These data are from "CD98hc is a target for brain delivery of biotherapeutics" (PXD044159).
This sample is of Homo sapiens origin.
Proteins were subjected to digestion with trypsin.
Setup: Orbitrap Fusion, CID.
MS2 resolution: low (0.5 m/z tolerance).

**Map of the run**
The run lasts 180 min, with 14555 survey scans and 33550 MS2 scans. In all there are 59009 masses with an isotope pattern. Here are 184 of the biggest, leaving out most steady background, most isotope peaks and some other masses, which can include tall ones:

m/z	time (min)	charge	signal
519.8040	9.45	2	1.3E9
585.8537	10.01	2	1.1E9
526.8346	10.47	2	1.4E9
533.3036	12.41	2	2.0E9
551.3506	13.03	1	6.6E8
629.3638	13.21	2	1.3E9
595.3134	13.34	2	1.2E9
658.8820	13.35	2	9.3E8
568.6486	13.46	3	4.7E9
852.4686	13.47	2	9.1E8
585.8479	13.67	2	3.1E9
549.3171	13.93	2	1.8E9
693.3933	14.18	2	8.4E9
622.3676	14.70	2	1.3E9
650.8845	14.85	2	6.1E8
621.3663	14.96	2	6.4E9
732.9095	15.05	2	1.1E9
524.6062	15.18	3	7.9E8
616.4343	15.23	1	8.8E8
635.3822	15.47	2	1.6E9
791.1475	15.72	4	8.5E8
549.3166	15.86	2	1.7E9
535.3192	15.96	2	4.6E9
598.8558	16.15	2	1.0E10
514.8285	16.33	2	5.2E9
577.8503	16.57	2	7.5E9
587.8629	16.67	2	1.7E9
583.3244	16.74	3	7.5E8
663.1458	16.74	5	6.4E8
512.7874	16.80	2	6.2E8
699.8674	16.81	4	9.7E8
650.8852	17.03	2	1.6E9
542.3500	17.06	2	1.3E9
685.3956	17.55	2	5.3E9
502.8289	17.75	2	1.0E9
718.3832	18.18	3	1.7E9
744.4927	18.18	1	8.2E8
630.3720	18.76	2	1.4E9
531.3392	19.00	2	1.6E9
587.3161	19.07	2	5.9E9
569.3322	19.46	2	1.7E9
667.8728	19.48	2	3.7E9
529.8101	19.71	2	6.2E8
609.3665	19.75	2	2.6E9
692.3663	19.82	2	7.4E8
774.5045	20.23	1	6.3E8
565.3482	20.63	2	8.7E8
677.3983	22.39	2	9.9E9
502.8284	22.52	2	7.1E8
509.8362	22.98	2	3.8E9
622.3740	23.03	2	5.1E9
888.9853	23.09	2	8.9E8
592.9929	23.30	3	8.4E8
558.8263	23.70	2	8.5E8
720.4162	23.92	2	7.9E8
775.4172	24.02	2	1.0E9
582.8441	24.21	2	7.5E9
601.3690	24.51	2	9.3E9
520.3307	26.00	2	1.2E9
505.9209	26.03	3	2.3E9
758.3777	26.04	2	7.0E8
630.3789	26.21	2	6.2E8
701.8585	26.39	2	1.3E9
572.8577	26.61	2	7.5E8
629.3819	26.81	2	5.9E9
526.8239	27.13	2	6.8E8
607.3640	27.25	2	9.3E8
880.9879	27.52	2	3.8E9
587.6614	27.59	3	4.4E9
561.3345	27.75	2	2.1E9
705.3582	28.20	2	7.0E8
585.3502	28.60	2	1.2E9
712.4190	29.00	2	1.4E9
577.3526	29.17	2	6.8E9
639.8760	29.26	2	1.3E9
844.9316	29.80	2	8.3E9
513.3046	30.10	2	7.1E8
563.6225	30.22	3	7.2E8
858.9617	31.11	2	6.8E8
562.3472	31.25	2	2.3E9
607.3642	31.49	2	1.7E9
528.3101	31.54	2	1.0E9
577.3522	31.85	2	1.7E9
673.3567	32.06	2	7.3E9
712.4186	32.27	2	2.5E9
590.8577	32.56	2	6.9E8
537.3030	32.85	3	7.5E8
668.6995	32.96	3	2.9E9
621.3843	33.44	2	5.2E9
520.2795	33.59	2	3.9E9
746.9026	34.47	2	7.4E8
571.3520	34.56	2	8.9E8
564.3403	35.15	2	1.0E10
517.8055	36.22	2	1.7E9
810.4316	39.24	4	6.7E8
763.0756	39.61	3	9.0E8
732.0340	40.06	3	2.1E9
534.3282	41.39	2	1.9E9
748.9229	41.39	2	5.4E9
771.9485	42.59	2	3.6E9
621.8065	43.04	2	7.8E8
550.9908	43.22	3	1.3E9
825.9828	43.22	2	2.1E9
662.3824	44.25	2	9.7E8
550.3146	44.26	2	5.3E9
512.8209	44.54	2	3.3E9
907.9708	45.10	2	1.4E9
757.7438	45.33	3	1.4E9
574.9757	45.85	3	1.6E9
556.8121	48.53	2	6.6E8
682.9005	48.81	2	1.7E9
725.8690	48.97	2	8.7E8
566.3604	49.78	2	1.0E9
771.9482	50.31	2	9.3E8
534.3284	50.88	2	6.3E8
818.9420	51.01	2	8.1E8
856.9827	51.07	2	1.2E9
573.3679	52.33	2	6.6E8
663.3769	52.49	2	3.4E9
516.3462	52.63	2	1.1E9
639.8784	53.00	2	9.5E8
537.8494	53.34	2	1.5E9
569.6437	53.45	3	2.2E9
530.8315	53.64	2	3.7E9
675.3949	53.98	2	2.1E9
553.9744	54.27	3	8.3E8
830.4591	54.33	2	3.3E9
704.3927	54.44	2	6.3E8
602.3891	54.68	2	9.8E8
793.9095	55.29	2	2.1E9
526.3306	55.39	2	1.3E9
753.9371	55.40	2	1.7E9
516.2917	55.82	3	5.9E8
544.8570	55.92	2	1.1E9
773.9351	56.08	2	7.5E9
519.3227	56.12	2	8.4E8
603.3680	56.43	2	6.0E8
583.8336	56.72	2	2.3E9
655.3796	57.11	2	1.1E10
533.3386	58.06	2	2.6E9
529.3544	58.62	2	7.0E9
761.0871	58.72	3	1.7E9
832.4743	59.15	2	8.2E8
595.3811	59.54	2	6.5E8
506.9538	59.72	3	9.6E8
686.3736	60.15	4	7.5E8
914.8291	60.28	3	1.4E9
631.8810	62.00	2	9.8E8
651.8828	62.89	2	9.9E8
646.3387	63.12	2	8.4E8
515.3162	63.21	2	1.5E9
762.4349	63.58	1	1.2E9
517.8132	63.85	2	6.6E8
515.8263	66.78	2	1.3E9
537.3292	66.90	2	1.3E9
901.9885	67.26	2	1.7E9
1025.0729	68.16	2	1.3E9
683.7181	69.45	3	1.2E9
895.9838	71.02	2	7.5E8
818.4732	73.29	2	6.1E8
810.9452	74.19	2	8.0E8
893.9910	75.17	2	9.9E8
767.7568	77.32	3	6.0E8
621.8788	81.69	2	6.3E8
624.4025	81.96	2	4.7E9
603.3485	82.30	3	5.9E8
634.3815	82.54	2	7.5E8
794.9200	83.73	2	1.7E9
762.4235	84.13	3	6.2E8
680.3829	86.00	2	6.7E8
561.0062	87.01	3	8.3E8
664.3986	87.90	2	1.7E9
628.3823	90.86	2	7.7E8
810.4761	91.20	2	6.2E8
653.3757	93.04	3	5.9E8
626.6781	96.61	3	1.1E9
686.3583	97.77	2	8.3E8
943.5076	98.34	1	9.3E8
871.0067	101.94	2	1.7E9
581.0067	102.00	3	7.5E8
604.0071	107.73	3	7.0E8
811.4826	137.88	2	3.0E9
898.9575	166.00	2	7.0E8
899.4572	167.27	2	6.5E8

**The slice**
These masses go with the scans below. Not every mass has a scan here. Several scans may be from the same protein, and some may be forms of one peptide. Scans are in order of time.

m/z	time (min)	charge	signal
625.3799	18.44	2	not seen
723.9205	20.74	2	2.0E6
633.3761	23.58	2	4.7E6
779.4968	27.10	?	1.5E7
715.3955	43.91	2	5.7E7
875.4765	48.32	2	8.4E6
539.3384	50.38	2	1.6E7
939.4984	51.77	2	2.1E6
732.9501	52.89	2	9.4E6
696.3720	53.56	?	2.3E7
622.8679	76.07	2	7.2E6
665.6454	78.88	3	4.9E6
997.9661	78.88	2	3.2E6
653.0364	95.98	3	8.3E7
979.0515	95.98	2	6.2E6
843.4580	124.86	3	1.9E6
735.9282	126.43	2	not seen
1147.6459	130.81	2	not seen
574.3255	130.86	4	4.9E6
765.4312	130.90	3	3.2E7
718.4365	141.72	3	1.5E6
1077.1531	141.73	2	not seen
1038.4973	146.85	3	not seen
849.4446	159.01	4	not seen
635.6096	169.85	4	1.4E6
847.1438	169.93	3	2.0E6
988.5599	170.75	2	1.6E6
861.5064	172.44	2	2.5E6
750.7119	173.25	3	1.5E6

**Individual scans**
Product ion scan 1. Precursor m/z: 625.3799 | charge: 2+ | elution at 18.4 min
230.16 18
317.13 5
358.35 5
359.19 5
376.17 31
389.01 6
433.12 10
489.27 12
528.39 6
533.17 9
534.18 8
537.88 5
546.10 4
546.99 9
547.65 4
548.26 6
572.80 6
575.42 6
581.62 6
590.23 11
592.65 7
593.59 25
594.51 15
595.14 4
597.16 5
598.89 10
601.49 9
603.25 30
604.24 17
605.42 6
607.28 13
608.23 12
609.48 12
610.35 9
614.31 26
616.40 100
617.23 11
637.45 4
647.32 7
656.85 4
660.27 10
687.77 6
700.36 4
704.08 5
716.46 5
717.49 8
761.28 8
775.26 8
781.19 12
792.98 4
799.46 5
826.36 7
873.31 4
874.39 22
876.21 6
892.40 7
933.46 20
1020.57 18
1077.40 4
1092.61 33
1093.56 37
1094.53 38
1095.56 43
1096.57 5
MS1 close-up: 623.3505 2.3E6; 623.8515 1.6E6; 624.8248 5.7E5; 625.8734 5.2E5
Peak annotations: 376.17 = y1 +K[+229.1629], 489.27 = y2 +I, 590.23 = y3 +T, 775.26 = y5 +GQ, 933.46 = y7 +GT, 317.13 = b1 +[+229.1629]-S, 660.27 = b5, 761.28 = b6 +T, 874.39 = b7 +I, 359.19 = y1-NH3, 700.36 = y4-H2O, 616.40 = precursor-H2O++
Best candidate: [+229.1629]-SGTGQTIK[+229.1629] (0.95)

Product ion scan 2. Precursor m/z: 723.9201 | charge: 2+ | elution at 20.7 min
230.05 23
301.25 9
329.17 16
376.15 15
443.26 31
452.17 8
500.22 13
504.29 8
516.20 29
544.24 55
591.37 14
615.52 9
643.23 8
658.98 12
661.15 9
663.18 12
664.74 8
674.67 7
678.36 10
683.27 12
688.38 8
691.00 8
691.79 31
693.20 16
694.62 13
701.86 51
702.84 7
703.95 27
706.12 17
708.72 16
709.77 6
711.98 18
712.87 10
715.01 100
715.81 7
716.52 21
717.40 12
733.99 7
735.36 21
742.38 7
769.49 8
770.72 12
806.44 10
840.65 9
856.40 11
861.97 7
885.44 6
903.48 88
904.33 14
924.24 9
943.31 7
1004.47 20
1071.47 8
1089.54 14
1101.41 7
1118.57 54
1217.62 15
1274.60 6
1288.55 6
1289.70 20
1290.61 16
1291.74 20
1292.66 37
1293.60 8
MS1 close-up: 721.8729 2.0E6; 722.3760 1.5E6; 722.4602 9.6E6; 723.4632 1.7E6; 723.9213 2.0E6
Peak annotations: 376.15 = y1 +K[+229.1629], 504.29 = y2 +Q, 591.37 = y3 +S, 678.36 = y4 +S, 735.36 = y5 +G, 806.44 = y6 +A, 903.48 = y7 +P, 452.17 = y7++, 1004.47 = y8 +T, 1118.57 = y9 +N, 329.17 = b1 +[+229.1629]-V, 443.26 = b2 +N, 544.24 = b3 +T, 769.49 = b6 +PAG, 856.40 = b7 +S, 943.31 = b8 +S, 1071.47 = b9 +Q, 885.44 = y7-H2O, 1101.41 = y9-NH3, 301.25 = a1, 516.20 = a3, 715.01 = precursor-H2O++, 904.33 = y7 M+1
Best candidate: [+229.1629]-VNTPAGSSQK[+229.1629] (0.99)

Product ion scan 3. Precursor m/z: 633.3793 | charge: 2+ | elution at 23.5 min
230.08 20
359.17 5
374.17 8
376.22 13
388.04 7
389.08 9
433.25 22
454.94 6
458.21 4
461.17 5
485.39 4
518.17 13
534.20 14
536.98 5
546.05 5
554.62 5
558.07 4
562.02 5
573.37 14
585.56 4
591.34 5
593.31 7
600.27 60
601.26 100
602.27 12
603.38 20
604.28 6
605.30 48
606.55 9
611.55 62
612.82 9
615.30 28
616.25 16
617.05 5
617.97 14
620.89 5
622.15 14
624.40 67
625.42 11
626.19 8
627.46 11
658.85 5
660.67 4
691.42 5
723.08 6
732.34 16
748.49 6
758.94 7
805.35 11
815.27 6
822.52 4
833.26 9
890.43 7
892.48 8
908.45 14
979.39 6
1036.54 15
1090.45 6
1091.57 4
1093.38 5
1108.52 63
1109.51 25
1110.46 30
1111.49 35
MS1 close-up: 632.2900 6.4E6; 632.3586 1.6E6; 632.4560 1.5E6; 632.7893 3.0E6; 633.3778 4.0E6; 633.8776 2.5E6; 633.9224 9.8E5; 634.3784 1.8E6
Peak annotations: none made
Best candidate: unknown

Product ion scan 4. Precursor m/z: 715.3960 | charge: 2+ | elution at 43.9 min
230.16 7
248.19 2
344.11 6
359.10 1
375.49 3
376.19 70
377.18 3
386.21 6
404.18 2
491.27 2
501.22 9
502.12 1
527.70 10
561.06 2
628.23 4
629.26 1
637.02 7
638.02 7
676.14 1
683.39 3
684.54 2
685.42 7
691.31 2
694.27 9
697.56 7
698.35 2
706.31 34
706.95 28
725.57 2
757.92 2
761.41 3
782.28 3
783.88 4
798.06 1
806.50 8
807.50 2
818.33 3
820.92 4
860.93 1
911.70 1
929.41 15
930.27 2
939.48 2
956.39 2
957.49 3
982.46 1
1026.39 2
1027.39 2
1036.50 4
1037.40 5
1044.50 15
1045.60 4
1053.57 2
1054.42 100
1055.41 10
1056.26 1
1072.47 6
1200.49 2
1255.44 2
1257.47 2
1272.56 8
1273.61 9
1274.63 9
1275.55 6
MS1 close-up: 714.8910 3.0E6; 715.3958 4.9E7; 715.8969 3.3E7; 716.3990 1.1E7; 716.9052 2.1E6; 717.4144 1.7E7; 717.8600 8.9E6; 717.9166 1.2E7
Peak annotations: 376.19 = y1 +K[+229.1629], 491.27 = y2 +D, 782.28 = y5 +GSF, 929.41 = y6 +F, 1044.50 = y7 +D, 386.21 = b1 +[+229.1629]-R, 501.22 = b2 +D, 1054.42 = b7, 527.70 = b7++, 1036.50 = b7-H2O, 1037.40 = b7-NH3, 706.31 = precursor-H2O++, 377.18 = y1 M+1, 502.12 = b2 M+1, 930.27 = y6 M+1, 1045.60 = y7 M+1, 1055.41 = b7 M+1
Best candidate: [+229.1629]-RDFGSFDK[+229.1629] (0.99)

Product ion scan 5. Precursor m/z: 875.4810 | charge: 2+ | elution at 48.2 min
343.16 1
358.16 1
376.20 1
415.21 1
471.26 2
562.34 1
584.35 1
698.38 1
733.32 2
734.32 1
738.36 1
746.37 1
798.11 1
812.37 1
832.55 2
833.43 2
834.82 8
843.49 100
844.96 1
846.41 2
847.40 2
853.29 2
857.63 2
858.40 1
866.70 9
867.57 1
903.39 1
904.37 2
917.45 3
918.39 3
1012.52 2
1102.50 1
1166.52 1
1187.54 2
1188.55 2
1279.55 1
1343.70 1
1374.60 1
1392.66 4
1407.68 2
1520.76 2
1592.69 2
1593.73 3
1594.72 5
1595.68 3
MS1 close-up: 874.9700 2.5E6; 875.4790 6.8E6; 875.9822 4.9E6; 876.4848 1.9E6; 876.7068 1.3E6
Peak annotations: 1407.68 = y10, 1012.52 = b7, 866.70 = precursor-H2O++
Best candidate: [+229.1629]-IQINNAENTM[+15.9949]K[+229.1629] (0.90)

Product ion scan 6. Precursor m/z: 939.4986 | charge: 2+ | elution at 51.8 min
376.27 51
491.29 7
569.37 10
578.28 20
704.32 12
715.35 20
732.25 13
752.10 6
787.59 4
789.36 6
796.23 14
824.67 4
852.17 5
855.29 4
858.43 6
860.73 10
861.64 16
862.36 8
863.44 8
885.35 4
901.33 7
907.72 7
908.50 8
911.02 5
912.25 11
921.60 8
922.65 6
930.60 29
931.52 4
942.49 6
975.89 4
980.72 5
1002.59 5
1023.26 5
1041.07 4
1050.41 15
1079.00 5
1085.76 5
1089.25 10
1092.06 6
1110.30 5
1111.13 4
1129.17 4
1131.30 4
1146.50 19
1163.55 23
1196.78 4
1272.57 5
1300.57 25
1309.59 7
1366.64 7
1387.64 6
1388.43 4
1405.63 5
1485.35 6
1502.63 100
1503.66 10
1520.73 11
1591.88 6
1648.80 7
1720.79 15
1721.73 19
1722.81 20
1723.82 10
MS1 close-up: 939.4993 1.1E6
Peak annotations: 376.27 = y1 +K[+229.1629], 491.29 = y2 +D, 578.28 = y3 +S, 715.35 = y4 +H, 942.49 = y6 +NL, 1146.50 = y8 +GF, 1309.59 = y9 +Y, 1366.64 = y10 +G, 796.23 = y12++ +PQ, 569.37 = b4, 732.25 = b5 +Y, 789.36 = b6 +G, 1050.41 = b8 +FN, 1163.55 = b9 +L, 1300.57 = b10 +H, 1387.64 = b11 +S, 1502.63 = b12 +D, 704.32 = a5, 1272.57 = a10, 930.60 = precursor-H2O++, 1503.66 = b12 M+1
Best candidate: [+229.1629]-GPQGYGFNLHSDK[+229.1629] (0.99)

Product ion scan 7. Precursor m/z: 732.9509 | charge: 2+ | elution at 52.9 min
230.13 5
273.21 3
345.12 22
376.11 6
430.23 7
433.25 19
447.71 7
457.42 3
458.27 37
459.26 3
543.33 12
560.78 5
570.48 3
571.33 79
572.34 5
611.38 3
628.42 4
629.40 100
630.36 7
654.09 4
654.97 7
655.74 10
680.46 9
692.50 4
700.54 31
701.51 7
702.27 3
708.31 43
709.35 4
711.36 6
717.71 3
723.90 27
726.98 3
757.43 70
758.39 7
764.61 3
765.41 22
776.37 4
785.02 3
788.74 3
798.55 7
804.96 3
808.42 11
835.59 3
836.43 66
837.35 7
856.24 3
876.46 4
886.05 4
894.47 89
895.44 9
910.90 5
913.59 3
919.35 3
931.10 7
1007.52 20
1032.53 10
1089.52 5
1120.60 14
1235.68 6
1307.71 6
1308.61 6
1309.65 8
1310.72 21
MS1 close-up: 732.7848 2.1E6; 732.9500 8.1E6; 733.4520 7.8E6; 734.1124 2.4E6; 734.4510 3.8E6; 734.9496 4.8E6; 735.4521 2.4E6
Peak annotations: 376.11 = y1 +K[+229.1629], 433.25 = y2 +G, 629.40 = y4 +PV, 700.54 = y5 +A, 757.43 = y6 +G, 894.47 = y7 +H, 447.71 = y7++, 1007.52 = y8 +I, 1120.60 = y9 +L, 560.78 = y9++, 345.12 = b1 +[+229.1629]-D, 458.27 = b2 +L, 571.33 = b3 +I, 708.31 = b4 +H, 765.41 = b5 +G, 836.43 = b6 +A, 1032.53 = b8 +PV, 1089.52 = b9 +G, 611.38 = y4-H2O, 876.46 = y7-H2O, 430.23 = a2, 543.33 = a3, 680.46 = a4, 808.42 = a6, 723.90 = precursor-H2O++, 459.26 = b2 M+1, 572.34 = b3 M+1, 630.36 = y4 M+1, 701.51 = y5 M+1, 709.35 = b4 M+1, 758.39 = y6 M+1, 837.35 = b6 M+1, 895.44 = y7 M+1
Best candidate: [+229.1629]-DLIHGAPVGK[+229.1629] (0.99)

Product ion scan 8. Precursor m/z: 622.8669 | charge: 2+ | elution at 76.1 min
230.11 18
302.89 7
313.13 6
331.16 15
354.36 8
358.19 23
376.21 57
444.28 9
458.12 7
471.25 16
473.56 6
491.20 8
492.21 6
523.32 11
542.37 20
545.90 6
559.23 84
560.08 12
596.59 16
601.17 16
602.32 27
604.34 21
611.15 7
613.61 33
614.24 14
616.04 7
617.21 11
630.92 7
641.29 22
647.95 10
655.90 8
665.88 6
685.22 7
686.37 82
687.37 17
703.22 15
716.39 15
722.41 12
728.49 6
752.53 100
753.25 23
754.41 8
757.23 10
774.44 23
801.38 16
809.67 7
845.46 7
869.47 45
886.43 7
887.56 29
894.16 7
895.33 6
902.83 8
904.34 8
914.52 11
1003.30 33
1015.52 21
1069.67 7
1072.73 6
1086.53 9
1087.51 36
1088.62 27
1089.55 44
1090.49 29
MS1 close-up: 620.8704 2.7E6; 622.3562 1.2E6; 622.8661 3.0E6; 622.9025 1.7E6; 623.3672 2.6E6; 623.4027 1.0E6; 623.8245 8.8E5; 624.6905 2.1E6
Peak annotations: 331.16 = y2 +RR, 444.28 = y3 +L, 559.23 = y4 +D, 703.22 = y6 +GS, 774.44 = y7 +A, 471.25 = b2 +[+229.1629]-LQ, 542.37 = b3 +A, 686.37 = b5 +GS, 801.38 = b6 +D, 914.52 = b7 +L, 313.13 = y2-H2O, 886.43 = a7, 613.61 = precursor-H2O++, 560.08 = y4 M+1, 687.37 = b5 M+1
Best candidate: [+229.1629]-LQAGSDLRR (0.55)

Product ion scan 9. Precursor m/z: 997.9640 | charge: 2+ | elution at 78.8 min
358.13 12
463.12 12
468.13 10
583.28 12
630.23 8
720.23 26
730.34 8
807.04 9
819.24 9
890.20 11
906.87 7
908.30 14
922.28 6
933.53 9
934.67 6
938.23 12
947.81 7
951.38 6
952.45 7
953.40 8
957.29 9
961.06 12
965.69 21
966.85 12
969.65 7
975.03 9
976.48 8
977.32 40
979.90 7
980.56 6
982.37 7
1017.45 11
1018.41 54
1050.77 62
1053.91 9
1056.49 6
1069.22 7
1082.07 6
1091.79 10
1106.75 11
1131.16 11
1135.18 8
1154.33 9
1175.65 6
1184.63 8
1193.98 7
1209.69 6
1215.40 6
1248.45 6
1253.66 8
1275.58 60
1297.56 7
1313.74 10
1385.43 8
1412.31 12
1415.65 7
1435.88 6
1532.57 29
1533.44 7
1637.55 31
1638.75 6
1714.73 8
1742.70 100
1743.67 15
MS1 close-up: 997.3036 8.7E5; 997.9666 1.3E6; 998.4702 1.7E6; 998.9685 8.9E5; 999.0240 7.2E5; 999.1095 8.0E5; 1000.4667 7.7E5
Peak annotations: 463.12 = y4, 720.23 = y6 +PC[+57.0215], 977.32 = y8 +PC[+57.0215], 1637.55 = y13, 819.24 = y13++, 358.13 = b2 +[+229.1629]-GA, 583.28 = b4 +PQ, 730.34 = b5 +F, 890.20 = b6 +C[+57.0215], 1018.41 = b7 +Q, 1275.58 = b9 +PC[+57.0215], 1532.57 = b11 +PC[+57.0215], 1742.70 = b13 +PL, 1248.45 = y10-NH3, 1714.73 = a13, 1533.44 = b11 M+1, 1638.75 = y13 M+1, 1743.67 = b13 M+1
Best candidate: [+229.1629]-GAPQFC[+57.0215]QPC[+57.0215]PC[+57.0215]PLPH (0.99)

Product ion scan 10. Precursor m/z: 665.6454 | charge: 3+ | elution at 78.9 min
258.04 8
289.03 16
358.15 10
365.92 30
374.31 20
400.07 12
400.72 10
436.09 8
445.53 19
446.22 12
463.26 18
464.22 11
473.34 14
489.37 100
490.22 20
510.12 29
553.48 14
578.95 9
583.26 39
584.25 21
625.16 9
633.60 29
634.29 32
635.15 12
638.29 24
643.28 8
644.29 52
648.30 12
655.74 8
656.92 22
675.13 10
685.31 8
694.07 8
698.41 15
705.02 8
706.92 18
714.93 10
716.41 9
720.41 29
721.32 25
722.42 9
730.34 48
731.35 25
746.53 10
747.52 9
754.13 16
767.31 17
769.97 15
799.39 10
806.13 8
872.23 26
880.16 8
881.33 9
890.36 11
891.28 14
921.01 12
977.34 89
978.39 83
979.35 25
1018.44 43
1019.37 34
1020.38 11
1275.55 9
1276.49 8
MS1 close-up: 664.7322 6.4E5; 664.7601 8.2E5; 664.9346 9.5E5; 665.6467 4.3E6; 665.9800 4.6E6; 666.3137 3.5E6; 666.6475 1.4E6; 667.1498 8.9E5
Same neutral mass as scan 9, in a different charge state and at about the same time. Shared peaks include scan 9's b4, b5, b6, b7, b9, y4, y6 and y8.
Peak annotations: 463.26 = y4, 720.41 = y6 +PC[+57.0215], 977.34 = y8 +PC[+57.0215], 489.37 = y8++, 553.48 = y9++ +Q, 706.92 = y11++ +FC[+57.0215], 358.15 = b2 +[+229.1629]-GA, 583.26 = b4 +PQ, 730.34 = b5 +F, 890.36 = b6 +C[+57.0215], 1018.44 = b7 +Q, 1275.55 = b9 +PC[+57.0215], 638.29 = b9++, 767.31 = b11++ +PC[+57.0215], 731.35 = b5 M+1, 1019.37 = b7 M+1, 1276.49 = b9 M+1
Best candidate: [+229.1629]-GAPQFC[+57.0215]QPC[+57.0215]PC[+57.0215]PLPH (0.99)

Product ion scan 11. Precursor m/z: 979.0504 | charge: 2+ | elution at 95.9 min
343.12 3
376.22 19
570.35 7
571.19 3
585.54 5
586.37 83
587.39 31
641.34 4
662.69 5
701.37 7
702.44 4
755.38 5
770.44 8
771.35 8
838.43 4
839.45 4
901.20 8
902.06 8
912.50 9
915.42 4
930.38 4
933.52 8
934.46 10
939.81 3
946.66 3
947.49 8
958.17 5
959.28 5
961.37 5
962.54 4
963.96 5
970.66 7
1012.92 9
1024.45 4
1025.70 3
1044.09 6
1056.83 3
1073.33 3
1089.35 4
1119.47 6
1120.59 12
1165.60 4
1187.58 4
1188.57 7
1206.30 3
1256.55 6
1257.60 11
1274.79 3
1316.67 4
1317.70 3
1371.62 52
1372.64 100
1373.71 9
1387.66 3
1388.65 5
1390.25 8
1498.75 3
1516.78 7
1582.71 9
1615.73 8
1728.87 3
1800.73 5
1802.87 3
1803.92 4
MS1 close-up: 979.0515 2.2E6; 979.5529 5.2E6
Peak annotations: 376.22 = y1 +K[+229.1629], 586.37 = y3 +PI, 701.37 = y4 +D, 838.43 = y5 +H, 1024.45 = y6 +W, 1187.58 = y7 +Y, 1316.67 = y8 +E, 1387.66 = y9 +A, 343.12 = b1 +[+229.1629]-L, 570.35 = b3 +VQ, 641.34 = b4 +A, 770.44 = b5 +E, 933.52 = b6 +Y, 1119.47 = b7 +W, 1256.55 = b8 +H, 1371.62 = b9 +D, 1498.75 = y10-NH3, 915.42 = b6-H2O, 587.39 = y3 M+1, 702.44 = y4 M+1, 1317.70 = y8 M+1
Best candidate: [+229.1629]-LVQAEYWHDPIK[+229.1629] (0.99)

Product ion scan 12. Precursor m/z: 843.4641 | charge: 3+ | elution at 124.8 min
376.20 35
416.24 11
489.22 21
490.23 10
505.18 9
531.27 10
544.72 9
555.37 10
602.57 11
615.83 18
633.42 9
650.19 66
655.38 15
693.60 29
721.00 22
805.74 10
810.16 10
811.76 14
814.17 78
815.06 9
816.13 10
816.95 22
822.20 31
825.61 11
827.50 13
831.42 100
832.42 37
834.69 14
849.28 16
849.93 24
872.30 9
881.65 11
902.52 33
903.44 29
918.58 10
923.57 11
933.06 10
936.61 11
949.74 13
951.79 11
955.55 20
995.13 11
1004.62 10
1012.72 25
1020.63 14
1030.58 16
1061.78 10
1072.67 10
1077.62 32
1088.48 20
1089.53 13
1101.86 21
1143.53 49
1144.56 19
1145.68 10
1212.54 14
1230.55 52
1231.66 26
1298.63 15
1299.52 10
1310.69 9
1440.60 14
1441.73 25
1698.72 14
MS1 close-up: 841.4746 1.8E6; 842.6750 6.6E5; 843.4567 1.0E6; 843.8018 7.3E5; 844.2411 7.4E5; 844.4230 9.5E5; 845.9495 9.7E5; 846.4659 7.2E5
Peak annotations: 376.20 = y1 +K[+229.1629], 505.18 = y2 +E, 633.42 = y3 +Q, 831.42 = y5 +PT, 416.24 = y5++, 902.52 = y6 +A, 1088.48 = y7 +W, 544.72 = y7++, 1298.63 = y9 +PI, 650.19 = y9++, 693.60 = y10++ +S, 531.27 = b3 +[+229.1629]-TTV, 1030.58 = b8, 1143.53 = b9 +L, 1230.55 = b10 +S, 615.83 = b10++, 1440.60 = b12 +PI, 721.00 = b12++, 814.17 = b13++ +W, 849.93 = b14++ +A, 1012.72 = b17++ +PTQ, 1212.54 = b10-H2O, 655.38 = b11-H2O++, 832.42 = y5 M+1, 1089.53 = y7 M+1, 1144.56 = b9 M+1, 1231.66 = b10 M+1, 1299.52 = y9 M+1
Best candidate: [+229.1629]-TTVVNDNGLSPIWAPTQEK[+229.1629] (0.99)

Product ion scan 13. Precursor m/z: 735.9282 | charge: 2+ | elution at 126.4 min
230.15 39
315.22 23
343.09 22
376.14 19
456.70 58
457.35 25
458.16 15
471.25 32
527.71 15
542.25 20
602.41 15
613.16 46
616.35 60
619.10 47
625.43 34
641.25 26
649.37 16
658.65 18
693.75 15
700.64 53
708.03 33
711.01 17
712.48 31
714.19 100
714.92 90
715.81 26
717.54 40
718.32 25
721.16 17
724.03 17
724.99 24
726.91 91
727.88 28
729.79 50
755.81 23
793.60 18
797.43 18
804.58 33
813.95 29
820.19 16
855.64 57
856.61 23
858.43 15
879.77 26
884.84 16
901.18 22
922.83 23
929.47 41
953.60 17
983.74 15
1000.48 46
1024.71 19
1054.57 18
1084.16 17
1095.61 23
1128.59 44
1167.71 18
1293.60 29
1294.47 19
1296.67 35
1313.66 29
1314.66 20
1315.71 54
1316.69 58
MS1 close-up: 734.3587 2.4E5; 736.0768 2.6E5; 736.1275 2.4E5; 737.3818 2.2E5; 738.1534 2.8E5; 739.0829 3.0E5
Peak annotations: 616.35 = y5, 858.43 = y7 +LE, 929.47 = y8 +A, 1000.48 = y9 +A, 1128.59 = y10 +Q, 343.09 = b1 +[+229.1629]-L, 471.25 = b2 +Q, 542.25 = b3 +A, 1054.57 = b8, 1167.71 = b9 +L, 1296.67 = b10 +E, 315.22 = a1, 726.91 = precursor-H2O++
Best candidate: [+229.1629]-LQAALEQALER (0.99)

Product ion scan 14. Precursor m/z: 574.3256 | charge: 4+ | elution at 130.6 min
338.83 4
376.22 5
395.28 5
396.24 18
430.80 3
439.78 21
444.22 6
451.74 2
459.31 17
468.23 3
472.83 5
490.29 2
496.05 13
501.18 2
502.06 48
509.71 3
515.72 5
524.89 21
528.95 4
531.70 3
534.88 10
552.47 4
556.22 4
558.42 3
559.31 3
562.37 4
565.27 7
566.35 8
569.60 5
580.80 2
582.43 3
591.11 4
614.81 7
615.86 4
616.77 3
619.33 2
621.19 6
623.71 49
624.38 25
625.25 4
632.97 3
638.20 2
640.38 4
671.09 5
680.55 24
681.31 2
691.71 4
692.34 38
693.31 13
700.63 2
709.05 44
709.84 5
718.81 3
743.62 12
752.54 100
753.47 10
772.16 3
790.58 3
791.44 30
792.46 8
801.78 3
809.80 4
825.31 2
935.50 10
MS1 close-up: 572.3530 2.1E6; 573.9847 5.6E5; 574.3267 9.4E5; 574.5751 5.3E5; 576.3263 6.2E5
Peak annotations: 376.22 = y1 +K[+229.1629], 566.35 = y7++, 680.55 = y9++ +ID, 709.05 = y10++ +G, 752.54 = y11++ +S, 502.06 = y11+++, 621.19 = b3 +[+229.1629]-IYD, 692.34 = b4 +A, 791.44 = b5 +V, 396.24 = b5++, 439.78 = b6++ +S, 935.50 = b7 +G, 524.89 = b8++ +I, 743.62 = y11-H2O++, 623.71 = y8++ or b10-H2O++, 693.31 = b4 M+1, 792.46 = b5 M+1
Best candidate: [+229.1629]-IYDAVSGIDTQIIYHK[+229.1629] (0.99)

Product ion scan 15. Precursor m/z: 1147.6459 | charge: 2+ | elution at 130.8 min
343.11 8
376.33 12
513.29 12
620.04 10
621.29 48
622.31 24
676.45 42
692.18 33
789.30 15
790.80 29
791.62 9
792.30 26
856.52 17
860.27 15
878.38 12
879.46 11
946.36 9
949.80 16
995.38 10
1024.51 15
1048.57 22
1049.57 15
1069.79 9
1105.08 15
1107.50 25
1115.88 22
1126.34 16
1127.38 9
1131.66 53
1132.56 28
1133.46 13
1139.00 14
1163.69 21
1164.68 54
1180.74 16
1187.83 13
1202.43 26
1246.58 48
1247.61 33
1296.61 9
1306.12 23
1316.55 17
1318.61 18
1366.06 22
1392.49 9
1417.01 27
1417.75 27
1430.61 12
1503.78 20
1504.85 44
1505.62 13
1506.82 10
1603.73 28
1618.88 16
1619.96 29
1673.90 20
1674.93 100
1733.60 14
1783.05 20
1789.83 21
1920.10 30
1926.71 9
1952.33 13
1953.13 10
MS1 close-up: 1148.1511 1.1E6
The same neutral mass as scan 14, in a different charge state and at about the same time. Shared peaks include scan 14's b3, b4 and y1.
Peak annotations: 376.33 = y1 +K[+229.1629], 513.29 = y2 +H, 676.45 = y3 +Y, 789.30 = y4 +I, 1131.66 = y7 +TQI, 1246.58 = y8 +D, 1417.01 = y10 +GI, 1503.78 = y11 +S, 1673.90 = y13 +AV, 343.11 = b1 +[+229.1629]-I, 621.29 = b3 +YD, 692.18 = b4 +A, 878.38 = b6 +VS, 1048.57 = b8 +GI, 1163.69 = b9 +D, 1618.88 = b13, 860.27 = b6-H2O, 622.31 = b3 M+1, 1049.57 = b8 M+1, 1132.56 = y7 M+1, 1247.61 = y8 M+1
Best candidate: [+229.1629]-IYDAVSGIDTQIIYHK[+229.1629] (0.99)

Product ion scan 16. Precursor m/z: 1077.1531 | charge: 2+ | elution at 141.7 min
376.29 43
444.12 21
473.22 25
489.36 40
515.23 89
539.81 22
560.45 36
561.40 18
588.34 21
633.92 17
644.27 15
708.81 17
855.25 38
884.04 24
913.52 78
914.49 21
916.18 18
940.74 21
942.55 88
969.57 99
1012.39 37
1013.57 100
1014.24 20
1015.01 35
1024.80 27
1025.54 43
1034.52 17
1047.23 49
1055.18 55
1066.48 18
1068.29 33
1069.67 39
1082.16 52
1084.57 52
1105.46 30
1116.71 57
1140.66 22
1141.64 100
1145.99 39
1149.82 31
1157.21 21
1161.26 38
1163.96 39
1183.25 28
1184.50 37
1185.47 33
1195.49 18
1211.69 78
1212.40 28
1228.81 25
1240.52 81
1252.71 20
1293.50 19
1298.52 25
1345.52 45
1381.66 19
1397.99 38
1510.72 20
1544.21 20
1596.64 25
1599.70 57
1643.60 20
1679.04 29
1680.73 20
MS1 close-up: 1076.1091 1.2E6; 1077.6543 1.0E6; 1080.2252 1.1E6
Peak annotations: 376.29 = y1 +K[+229.1629], 489.36 = y2 +I, 588.34 = y3 +V, 913.52 = y6 +PVE, 1069.67 = y8 +GV, 1140.66 = y9 +A, 1211.69 = y10 +A, 515.23 = b3 +[+229.1629]-TIA, 644.27 = b4 +E, 942.55 = b7 +QAV, 1013.57 = b8 +A, 1084.57 = b9 +A, 1141.64 = b10 +G, 1066.48 = b9-H2O, 1068.29 = precursor-H2O++
Best candidate: [+229.1629]-TIAEQAVAAGVPVEVIK[+229.1629] (0.99)

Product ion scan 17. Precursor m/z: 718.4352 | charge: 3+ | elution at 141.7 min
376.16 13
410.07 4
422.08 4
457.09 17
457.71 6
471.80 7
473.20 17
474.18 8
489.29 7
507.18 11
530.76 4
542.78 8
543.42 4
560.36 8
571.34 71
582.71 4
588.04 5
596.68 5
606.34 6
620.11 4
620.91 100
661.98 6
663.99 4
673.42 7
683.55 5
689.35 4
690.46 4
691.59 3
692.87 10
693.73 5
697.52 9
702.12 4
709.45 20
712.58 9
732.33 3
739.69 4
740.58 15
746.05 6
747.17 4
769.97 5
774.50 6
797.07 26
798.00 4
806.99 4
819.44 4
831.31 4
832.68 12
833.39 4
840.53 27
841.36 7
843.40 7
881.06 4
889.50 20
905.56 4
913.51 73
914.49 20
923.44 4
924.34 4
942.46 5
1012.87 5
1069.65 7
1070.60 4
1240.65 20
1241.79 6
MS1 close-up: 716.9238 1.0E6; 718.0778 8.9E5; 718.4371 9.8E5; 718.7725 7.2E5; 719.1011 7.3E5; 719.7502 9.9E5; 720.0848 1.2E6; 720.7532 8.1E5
Same neutral mass as scan 16, at another charge and at about the same time. The peaks in common include that scan's b7, y1, y2, y6 and y8.
Peak annotations: 376.16 = y1 +K[+229.1629], 489.29 = y2 +I, 913.51 = y6, 457.09 = y6++, 1069.65 = y8 +GV, 606.34 = y10++ +AA, 843.40 = b6, 942.46 = b7 +V, 507.18 = b8++ +A, 542.78 = b9++ +A, 1240.65 = b11 +GV, 620.91 = b11++, 832.68 = b15++, 889.50 = b16++ +I, 571.34 = b10++ or y9++, 712.58 = precursor-H2O+++, 1070.60 = y8 M+1, 1241.79 = b11 M+1
Best candidate: [+229.1629]-TIAEQAVAAGVPVEVIK[+229.1629] (0.99)

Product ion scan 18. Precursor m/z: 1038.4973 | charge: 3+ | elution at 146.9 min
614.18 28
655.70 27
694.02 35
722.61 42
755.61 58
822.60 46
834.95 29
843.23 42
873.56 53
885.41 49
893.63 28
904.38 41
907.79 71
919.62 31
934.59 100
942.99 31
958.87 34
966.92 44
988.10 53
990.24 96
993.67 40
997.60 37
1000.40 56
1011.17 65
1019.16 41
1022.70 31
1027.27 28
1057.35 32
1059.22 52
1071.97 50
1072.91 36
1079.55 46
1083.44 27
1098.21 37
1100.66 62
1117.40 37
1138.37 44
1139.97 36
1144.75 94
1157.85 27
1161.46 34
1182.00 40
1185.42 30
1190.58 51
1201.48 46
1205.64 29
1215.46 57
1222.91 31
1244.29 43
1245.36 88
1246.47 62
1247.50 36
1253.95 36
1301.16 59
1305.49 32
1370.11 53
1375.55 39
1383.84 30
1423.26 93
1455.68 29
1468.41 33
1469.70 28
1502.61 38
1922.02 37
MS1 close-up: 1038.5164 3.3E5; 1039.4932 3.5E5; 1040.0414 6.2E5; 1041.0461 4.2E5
Peak annotations: 1117.40 = y7, 958.87 = y15++, 885.41 = b15++, 934.59 = b16++ +V, 1455.68 = y10-H2O, 990.24 = b17-H2O++
Best candidate: [+229.1629]-ELASAGLYYTGIGDQVQ[+0.9840]C[+57.0215]FC[+57.0215]C[+57.0215]GGK[+229.1629] (0.25); alternatively [+229.1629]-ELASAGLYYTGIGDQ[+0.9840]VQC[+57.0215]FC[+57.0215]C[+57.0215]GGK[+229.1629] (0.10)

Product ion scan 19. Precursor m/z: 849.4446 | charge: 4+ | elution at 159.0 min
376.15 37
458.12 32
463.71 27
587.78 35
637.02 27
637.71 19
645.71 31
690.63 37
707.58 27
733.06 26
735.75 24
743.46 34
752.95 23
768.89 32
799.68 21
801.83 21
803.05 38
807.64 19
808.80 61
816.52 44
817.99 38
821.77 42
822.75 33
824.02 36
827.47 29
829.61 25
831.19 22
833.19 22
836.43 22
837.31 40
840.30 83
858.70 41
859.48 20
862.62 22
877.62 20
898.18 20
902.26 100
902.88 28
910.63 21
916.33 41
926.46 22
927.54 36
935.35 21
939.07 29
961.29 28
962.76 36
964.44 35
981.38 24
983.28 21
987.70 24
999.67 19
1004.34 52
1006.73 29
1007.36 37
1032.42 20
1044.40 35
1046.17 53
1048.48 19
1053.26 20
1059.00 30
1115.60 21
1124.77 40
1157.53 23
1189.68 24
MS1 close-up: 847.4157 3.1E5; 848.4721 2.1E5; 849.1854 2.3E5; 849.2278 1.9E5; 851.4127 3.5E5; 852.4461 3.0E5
Peak annotations: none made
Best candidate: no confident match

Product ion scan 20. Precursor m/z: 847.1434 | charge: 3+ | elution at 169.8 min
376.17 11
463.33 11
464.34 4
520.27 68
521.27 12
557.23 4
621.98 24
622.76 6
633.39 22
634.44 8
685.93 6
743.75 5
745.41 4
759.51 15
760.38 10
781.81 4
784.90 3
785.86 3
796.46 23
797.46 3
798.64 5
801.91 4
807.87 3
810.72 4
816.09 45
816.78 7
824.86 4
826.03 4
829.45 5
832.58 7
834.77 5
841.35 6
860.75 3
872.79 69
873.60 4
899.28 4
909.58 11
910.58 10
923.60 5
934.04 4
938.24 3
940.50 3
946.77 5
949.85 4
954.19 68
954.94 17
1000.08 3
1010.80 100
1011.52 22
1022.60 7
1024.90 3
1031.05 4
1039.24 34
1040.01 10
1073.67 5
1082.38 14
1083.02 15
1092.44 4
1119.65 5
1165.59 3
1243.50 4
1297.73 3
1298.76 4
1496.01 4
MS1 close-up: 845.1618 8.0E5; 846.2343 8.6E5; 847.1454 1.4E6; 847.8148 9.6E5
Peak annotations: 376.17 = y1 +K[+229.1629], 463.33 = y2 +S, 520.27 = y3 +G, 633.39 = y4 +L, 796.46 = y5 +Y, 909.58 = y6 +L, 1022.60 = y7 +I, 1297.73 = y9 +QF, 621.98 = b9++, 685.93 = b10++ +Q, 759.51 = b11++ +F, 816.09 = b12++ +I, 872.79 = b13++ +L, 954.19 = b14++ +Y, 1010.80 = b15++ +L, 1039.24 = b16++ +G, 1083.02 = b17++ +S, 464.34 = y2 M+1, 521.27 = y3 M+1, 634.44 = y4 M+1, 797.46 = y5 M+1
Best candidate: [+229.1629]-RPELTETADQFILYLGSK[+229.1629] (0.99)

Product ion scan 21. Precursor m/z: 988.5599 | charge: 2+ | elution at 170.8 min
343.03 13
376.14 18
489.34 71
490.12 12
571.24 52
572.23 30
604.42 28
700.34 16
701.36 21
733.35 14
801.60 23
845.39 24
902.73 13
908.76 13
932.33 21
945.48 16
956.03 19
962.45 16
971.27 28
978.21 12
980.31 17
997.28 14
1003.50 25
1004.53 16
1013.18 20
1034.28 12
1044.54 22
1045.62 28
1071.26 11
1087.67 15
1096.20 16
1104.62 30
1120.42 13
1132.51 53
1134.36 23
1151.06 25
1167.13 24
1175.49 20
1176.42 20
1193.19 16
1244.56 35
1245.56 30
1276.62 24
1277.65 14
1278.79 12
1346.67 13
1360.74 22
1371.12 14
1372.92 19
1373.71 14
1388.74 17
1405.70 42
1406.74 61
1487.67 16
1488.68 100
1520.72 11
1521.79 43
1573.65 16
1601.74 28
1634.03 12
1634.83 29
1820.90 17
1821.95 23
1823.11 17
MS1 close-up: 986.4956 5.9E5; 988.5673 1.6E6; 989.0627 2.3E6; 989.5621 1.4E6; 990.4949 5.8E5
Peak annotations: 376.14 = y1 +K[+229.1629], 489.34 = y2 +L, 604.42 = y3 +D, 845.39 = y5 +LQ, 1044.54 = y7 +AQ, 1175.49 = y8 +M, 1276.62 = y9 +T, 1405.70 = y10 +E, 1520.72 = y11 +D, 571.24 = b3 +[+229.1629]-IID, 700.34 = b4 +E, 932.33 = b6 +TM, 1003.50 = b7 +A, 1244.56 = b9 +QL, 1487.67 = b11 +QD, 1004.53 = b7 M+1, 1245.56 = b9 M+1, 1277.65 = y9 M+1
Best candidate: [+229.1629]-IIDETMAQLQDLK[+229.1629] (0.99)

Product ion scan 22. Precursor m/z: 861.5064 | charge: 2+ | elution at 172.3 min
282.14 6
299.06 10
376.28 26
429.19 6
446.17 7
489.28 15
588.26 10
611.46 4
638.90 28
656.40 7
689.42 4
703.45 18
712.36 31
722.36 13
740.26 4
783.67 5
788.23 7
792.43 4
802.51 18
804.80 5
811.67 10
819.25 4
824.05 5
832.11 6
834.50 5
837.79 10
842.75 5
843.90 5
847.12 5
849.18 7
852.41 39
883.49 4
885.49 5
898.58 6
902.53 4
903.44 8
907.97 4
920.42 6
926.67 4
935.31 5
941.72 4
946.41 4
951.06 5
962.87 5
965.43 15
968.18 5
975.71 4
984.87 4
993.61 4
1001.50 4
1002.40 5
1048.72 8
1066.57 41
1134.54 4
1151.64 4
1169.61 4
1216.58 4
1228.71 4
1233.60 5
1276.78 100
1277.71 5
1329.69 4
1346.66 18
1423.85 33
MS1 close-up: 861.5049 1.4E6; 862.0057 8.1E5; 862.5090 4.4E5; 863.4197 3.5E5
Peak annotations: 376.28 = y1 +K[+229.1629], 489.28 = y2 +I, 588.26 = y3 +V, 703.45 = y4 +D, 802.51 = y5 +V, 965.43 = y6 +Y, 1066.57 = y7 +T, 1276.78 = y9 +PI, 638.90 = y9++, 1423.85 = y10 +F, 712.36 = y10++, 299.06 = b3 +QGI, 446.17 = b4 +F, 656.40 = b6 +PI, 920.42 = b8 +TY, 1134.54 = b10 +VD, 1233.60 = b11 +V, 1346.66 = b12 +I, 282.14 = b3-NH3, 429.19 = b4-NH3, 740.26 = b7-NH3, 902.53 = b8-H2O, 903.44 = b8-NH3, 1001.50 = b9-H2O, 1002.40 = b9-NH3, 1216.58 = b11-NH3, 1329.69 = b12-NH3, 852.41 = precursor-H2O++, 1277.71 = y9 M+1
Best candidate: QGIFPITYVDVIK[+229.1629] (0.99)

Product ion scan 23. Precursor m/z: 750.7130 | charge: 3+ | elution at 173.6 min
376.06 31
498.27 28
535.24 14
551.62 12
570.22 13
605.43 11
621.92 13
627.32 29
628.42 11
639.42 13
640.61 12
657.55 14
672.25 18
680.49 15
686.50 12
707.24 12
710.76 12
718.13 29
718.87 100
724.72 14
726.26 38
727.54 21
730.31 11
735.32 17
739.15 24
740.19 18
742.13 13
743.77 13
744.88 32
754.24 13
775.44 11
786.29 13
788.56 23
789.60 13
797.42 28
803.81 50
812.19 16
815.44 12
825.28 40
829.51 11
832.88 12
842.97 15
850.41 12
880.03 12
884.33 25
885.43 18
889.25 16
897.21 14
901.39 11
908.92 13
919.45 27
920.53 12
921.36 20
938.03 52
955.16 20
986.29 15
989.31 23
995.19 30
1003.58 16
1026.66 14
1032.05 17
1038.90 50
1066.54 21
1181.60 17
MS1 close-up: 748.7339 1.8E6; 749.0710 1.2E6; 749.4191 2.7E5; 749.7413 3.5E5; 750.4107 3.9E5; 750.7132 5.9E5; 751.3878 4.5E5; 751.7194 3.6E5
Peak annotations: 498.27 = y4, 627.32 = y5 +E, 726.26 = y6 +V, 797.42 = y7 +A, 884.33 = y8 +S, 535.24 = y10++ +GQ, 919.45 = b6, 1066.54 = b7 +F, 1181.60 = b8 +D, 727.54 = b11++ +GQS, 995.19 = b16++, 1038.90 = b17++ +S, 639.42 = b4-H2O, 788.56 = b5 or y14-H2O++, 744.88 = precursor-H2O+++, 628.42 = y5 M+1, 885.43 = y8 M+1, 920.53 = b6 M+1
Best candidate: [+229.1629]-IQVSMMFDGQSAVEVHSR (0.99)

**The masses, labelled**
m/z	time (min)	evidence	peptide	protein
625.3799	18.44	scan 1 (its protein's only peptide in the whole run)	[+229.1629]-SGTGQTIK[+229.1629]	DNAJB14 (rests on one peptide)
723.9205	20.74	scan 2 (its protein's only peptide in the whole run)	[+229.1629]-VNTPAGSSQK[+229.1629]	VPS72 (rests on one peptide)
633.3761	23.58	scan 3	unassigned	-
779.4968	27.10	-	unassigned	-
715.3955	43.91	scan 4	[+229.1629]-RDFGSFDK[+229.1629]	SOD2
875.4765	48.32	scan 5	[+229.1629]-IQINNAENTM[+15.9949]K[+229.1629]	LAMA4
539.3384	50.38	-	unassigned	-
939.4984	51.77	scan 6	[+229.1629]-GPQGYGFNLHSDK[+229.1629]	NHERF2
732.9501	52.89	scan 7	[+229.1629]-DLIHGAPVGK[+229.1629]	SMC1A
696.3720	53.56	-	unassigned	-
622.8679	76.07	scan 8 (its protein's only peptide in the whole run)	[+229.1629]-LQAGSDLRR (uncertain)	SLC38A10, if the peptide is right (rests on one peptide)
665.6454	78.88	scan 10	[+229.1629]-GAPQFC[+57.0215]QPC[+57.0215]PC[+57.0215]PLPH	LAMA4
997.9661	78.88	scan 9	[+229.1629]-GAPQFC[+57.0215]QPC[+57.0215]PC[+57.0215]PLPH	LAMA4
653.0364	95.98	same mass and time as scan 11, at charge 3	[+229.1629]-LVQAEYWHDPIK[+229.1629]	PPT1
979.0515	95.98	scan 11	[+229.1629]-LVQAEYWHDPIK[+229.1629]	PPT1
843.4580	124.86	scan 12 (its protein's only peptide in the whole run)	[+229.1629]-TTVVNDNGLSPIWAPTQEK[+229.1629]	PLCG2 (rests on one peptide)
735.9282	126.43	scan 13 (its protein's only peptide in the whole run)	[+229.1629]-LQAALEQALER	DENND2B (rests on one peptide)
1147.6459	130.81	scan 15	[+229.1629]-IYDAVSGIDTQIIYHK[+229.1629]	LAMA4
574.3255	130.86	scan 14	[+229.1629]-IYDAVSGIDTQIIYHK[+229.1629]	LAMA4
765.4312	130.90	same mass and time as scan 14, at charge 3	[+229.1629]-IYDAVSGIDTQIIYHK[+229.1629]	LAMA4
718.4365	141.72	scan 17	[+229.1629]-TIAEQAVAAGVPVEVIK[+229.1629]	GUCY1A1
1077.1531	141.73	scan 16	[+229.1629]-TIAEQAVAAGVPVEVIK[+229.1629]	GUCY1A1
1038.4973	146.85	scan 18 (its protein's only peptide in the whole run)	[+229.1629]-ELASAGLYYTGIGDQVQ[+0.9840]C[+57.0215]FC[+57.0215]C[+57.0215]GGK[+229.1629] (only a guess)	XIAP, if the peptide is right (rests on one peptide)
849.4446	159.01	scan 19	unassigned	-
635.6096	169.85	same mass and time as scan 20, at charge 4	[+229.1629]-RPELTETADQFILYLGSK[+229.1629]	LAMA4
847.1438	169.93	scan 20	[+229.1629]-RPELTETADQFILYLGSK[+229.1629]	LAMA4
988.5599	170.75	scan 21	[+229.1629]-IIDETMAQLQDLK[+229.1629]	SMC1A
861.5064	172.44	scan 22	QGIFPITYVDVIK[+229.1629]	SORBS1
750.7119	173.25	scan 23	[+229.1629]-IQVSMMFDGQSAVEVHSR	LAMA4

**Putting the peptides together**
- Scans 5, 9, 10, 14, 15, 20 and 23: 5 peptides of Laminin subunit alpha-4 (LAMA4, Q16363). These scans cover residues 124-138, 337-347, 651-666, 832-849 and 871-888 of its 1823 residues.
- Scans 7 and 21: 2 peptides of Structural maintenance of chromosomes protein 1A (SMC1A, Q14683). These scans cover residues 63-72 and 862-874 of its 1233 residues.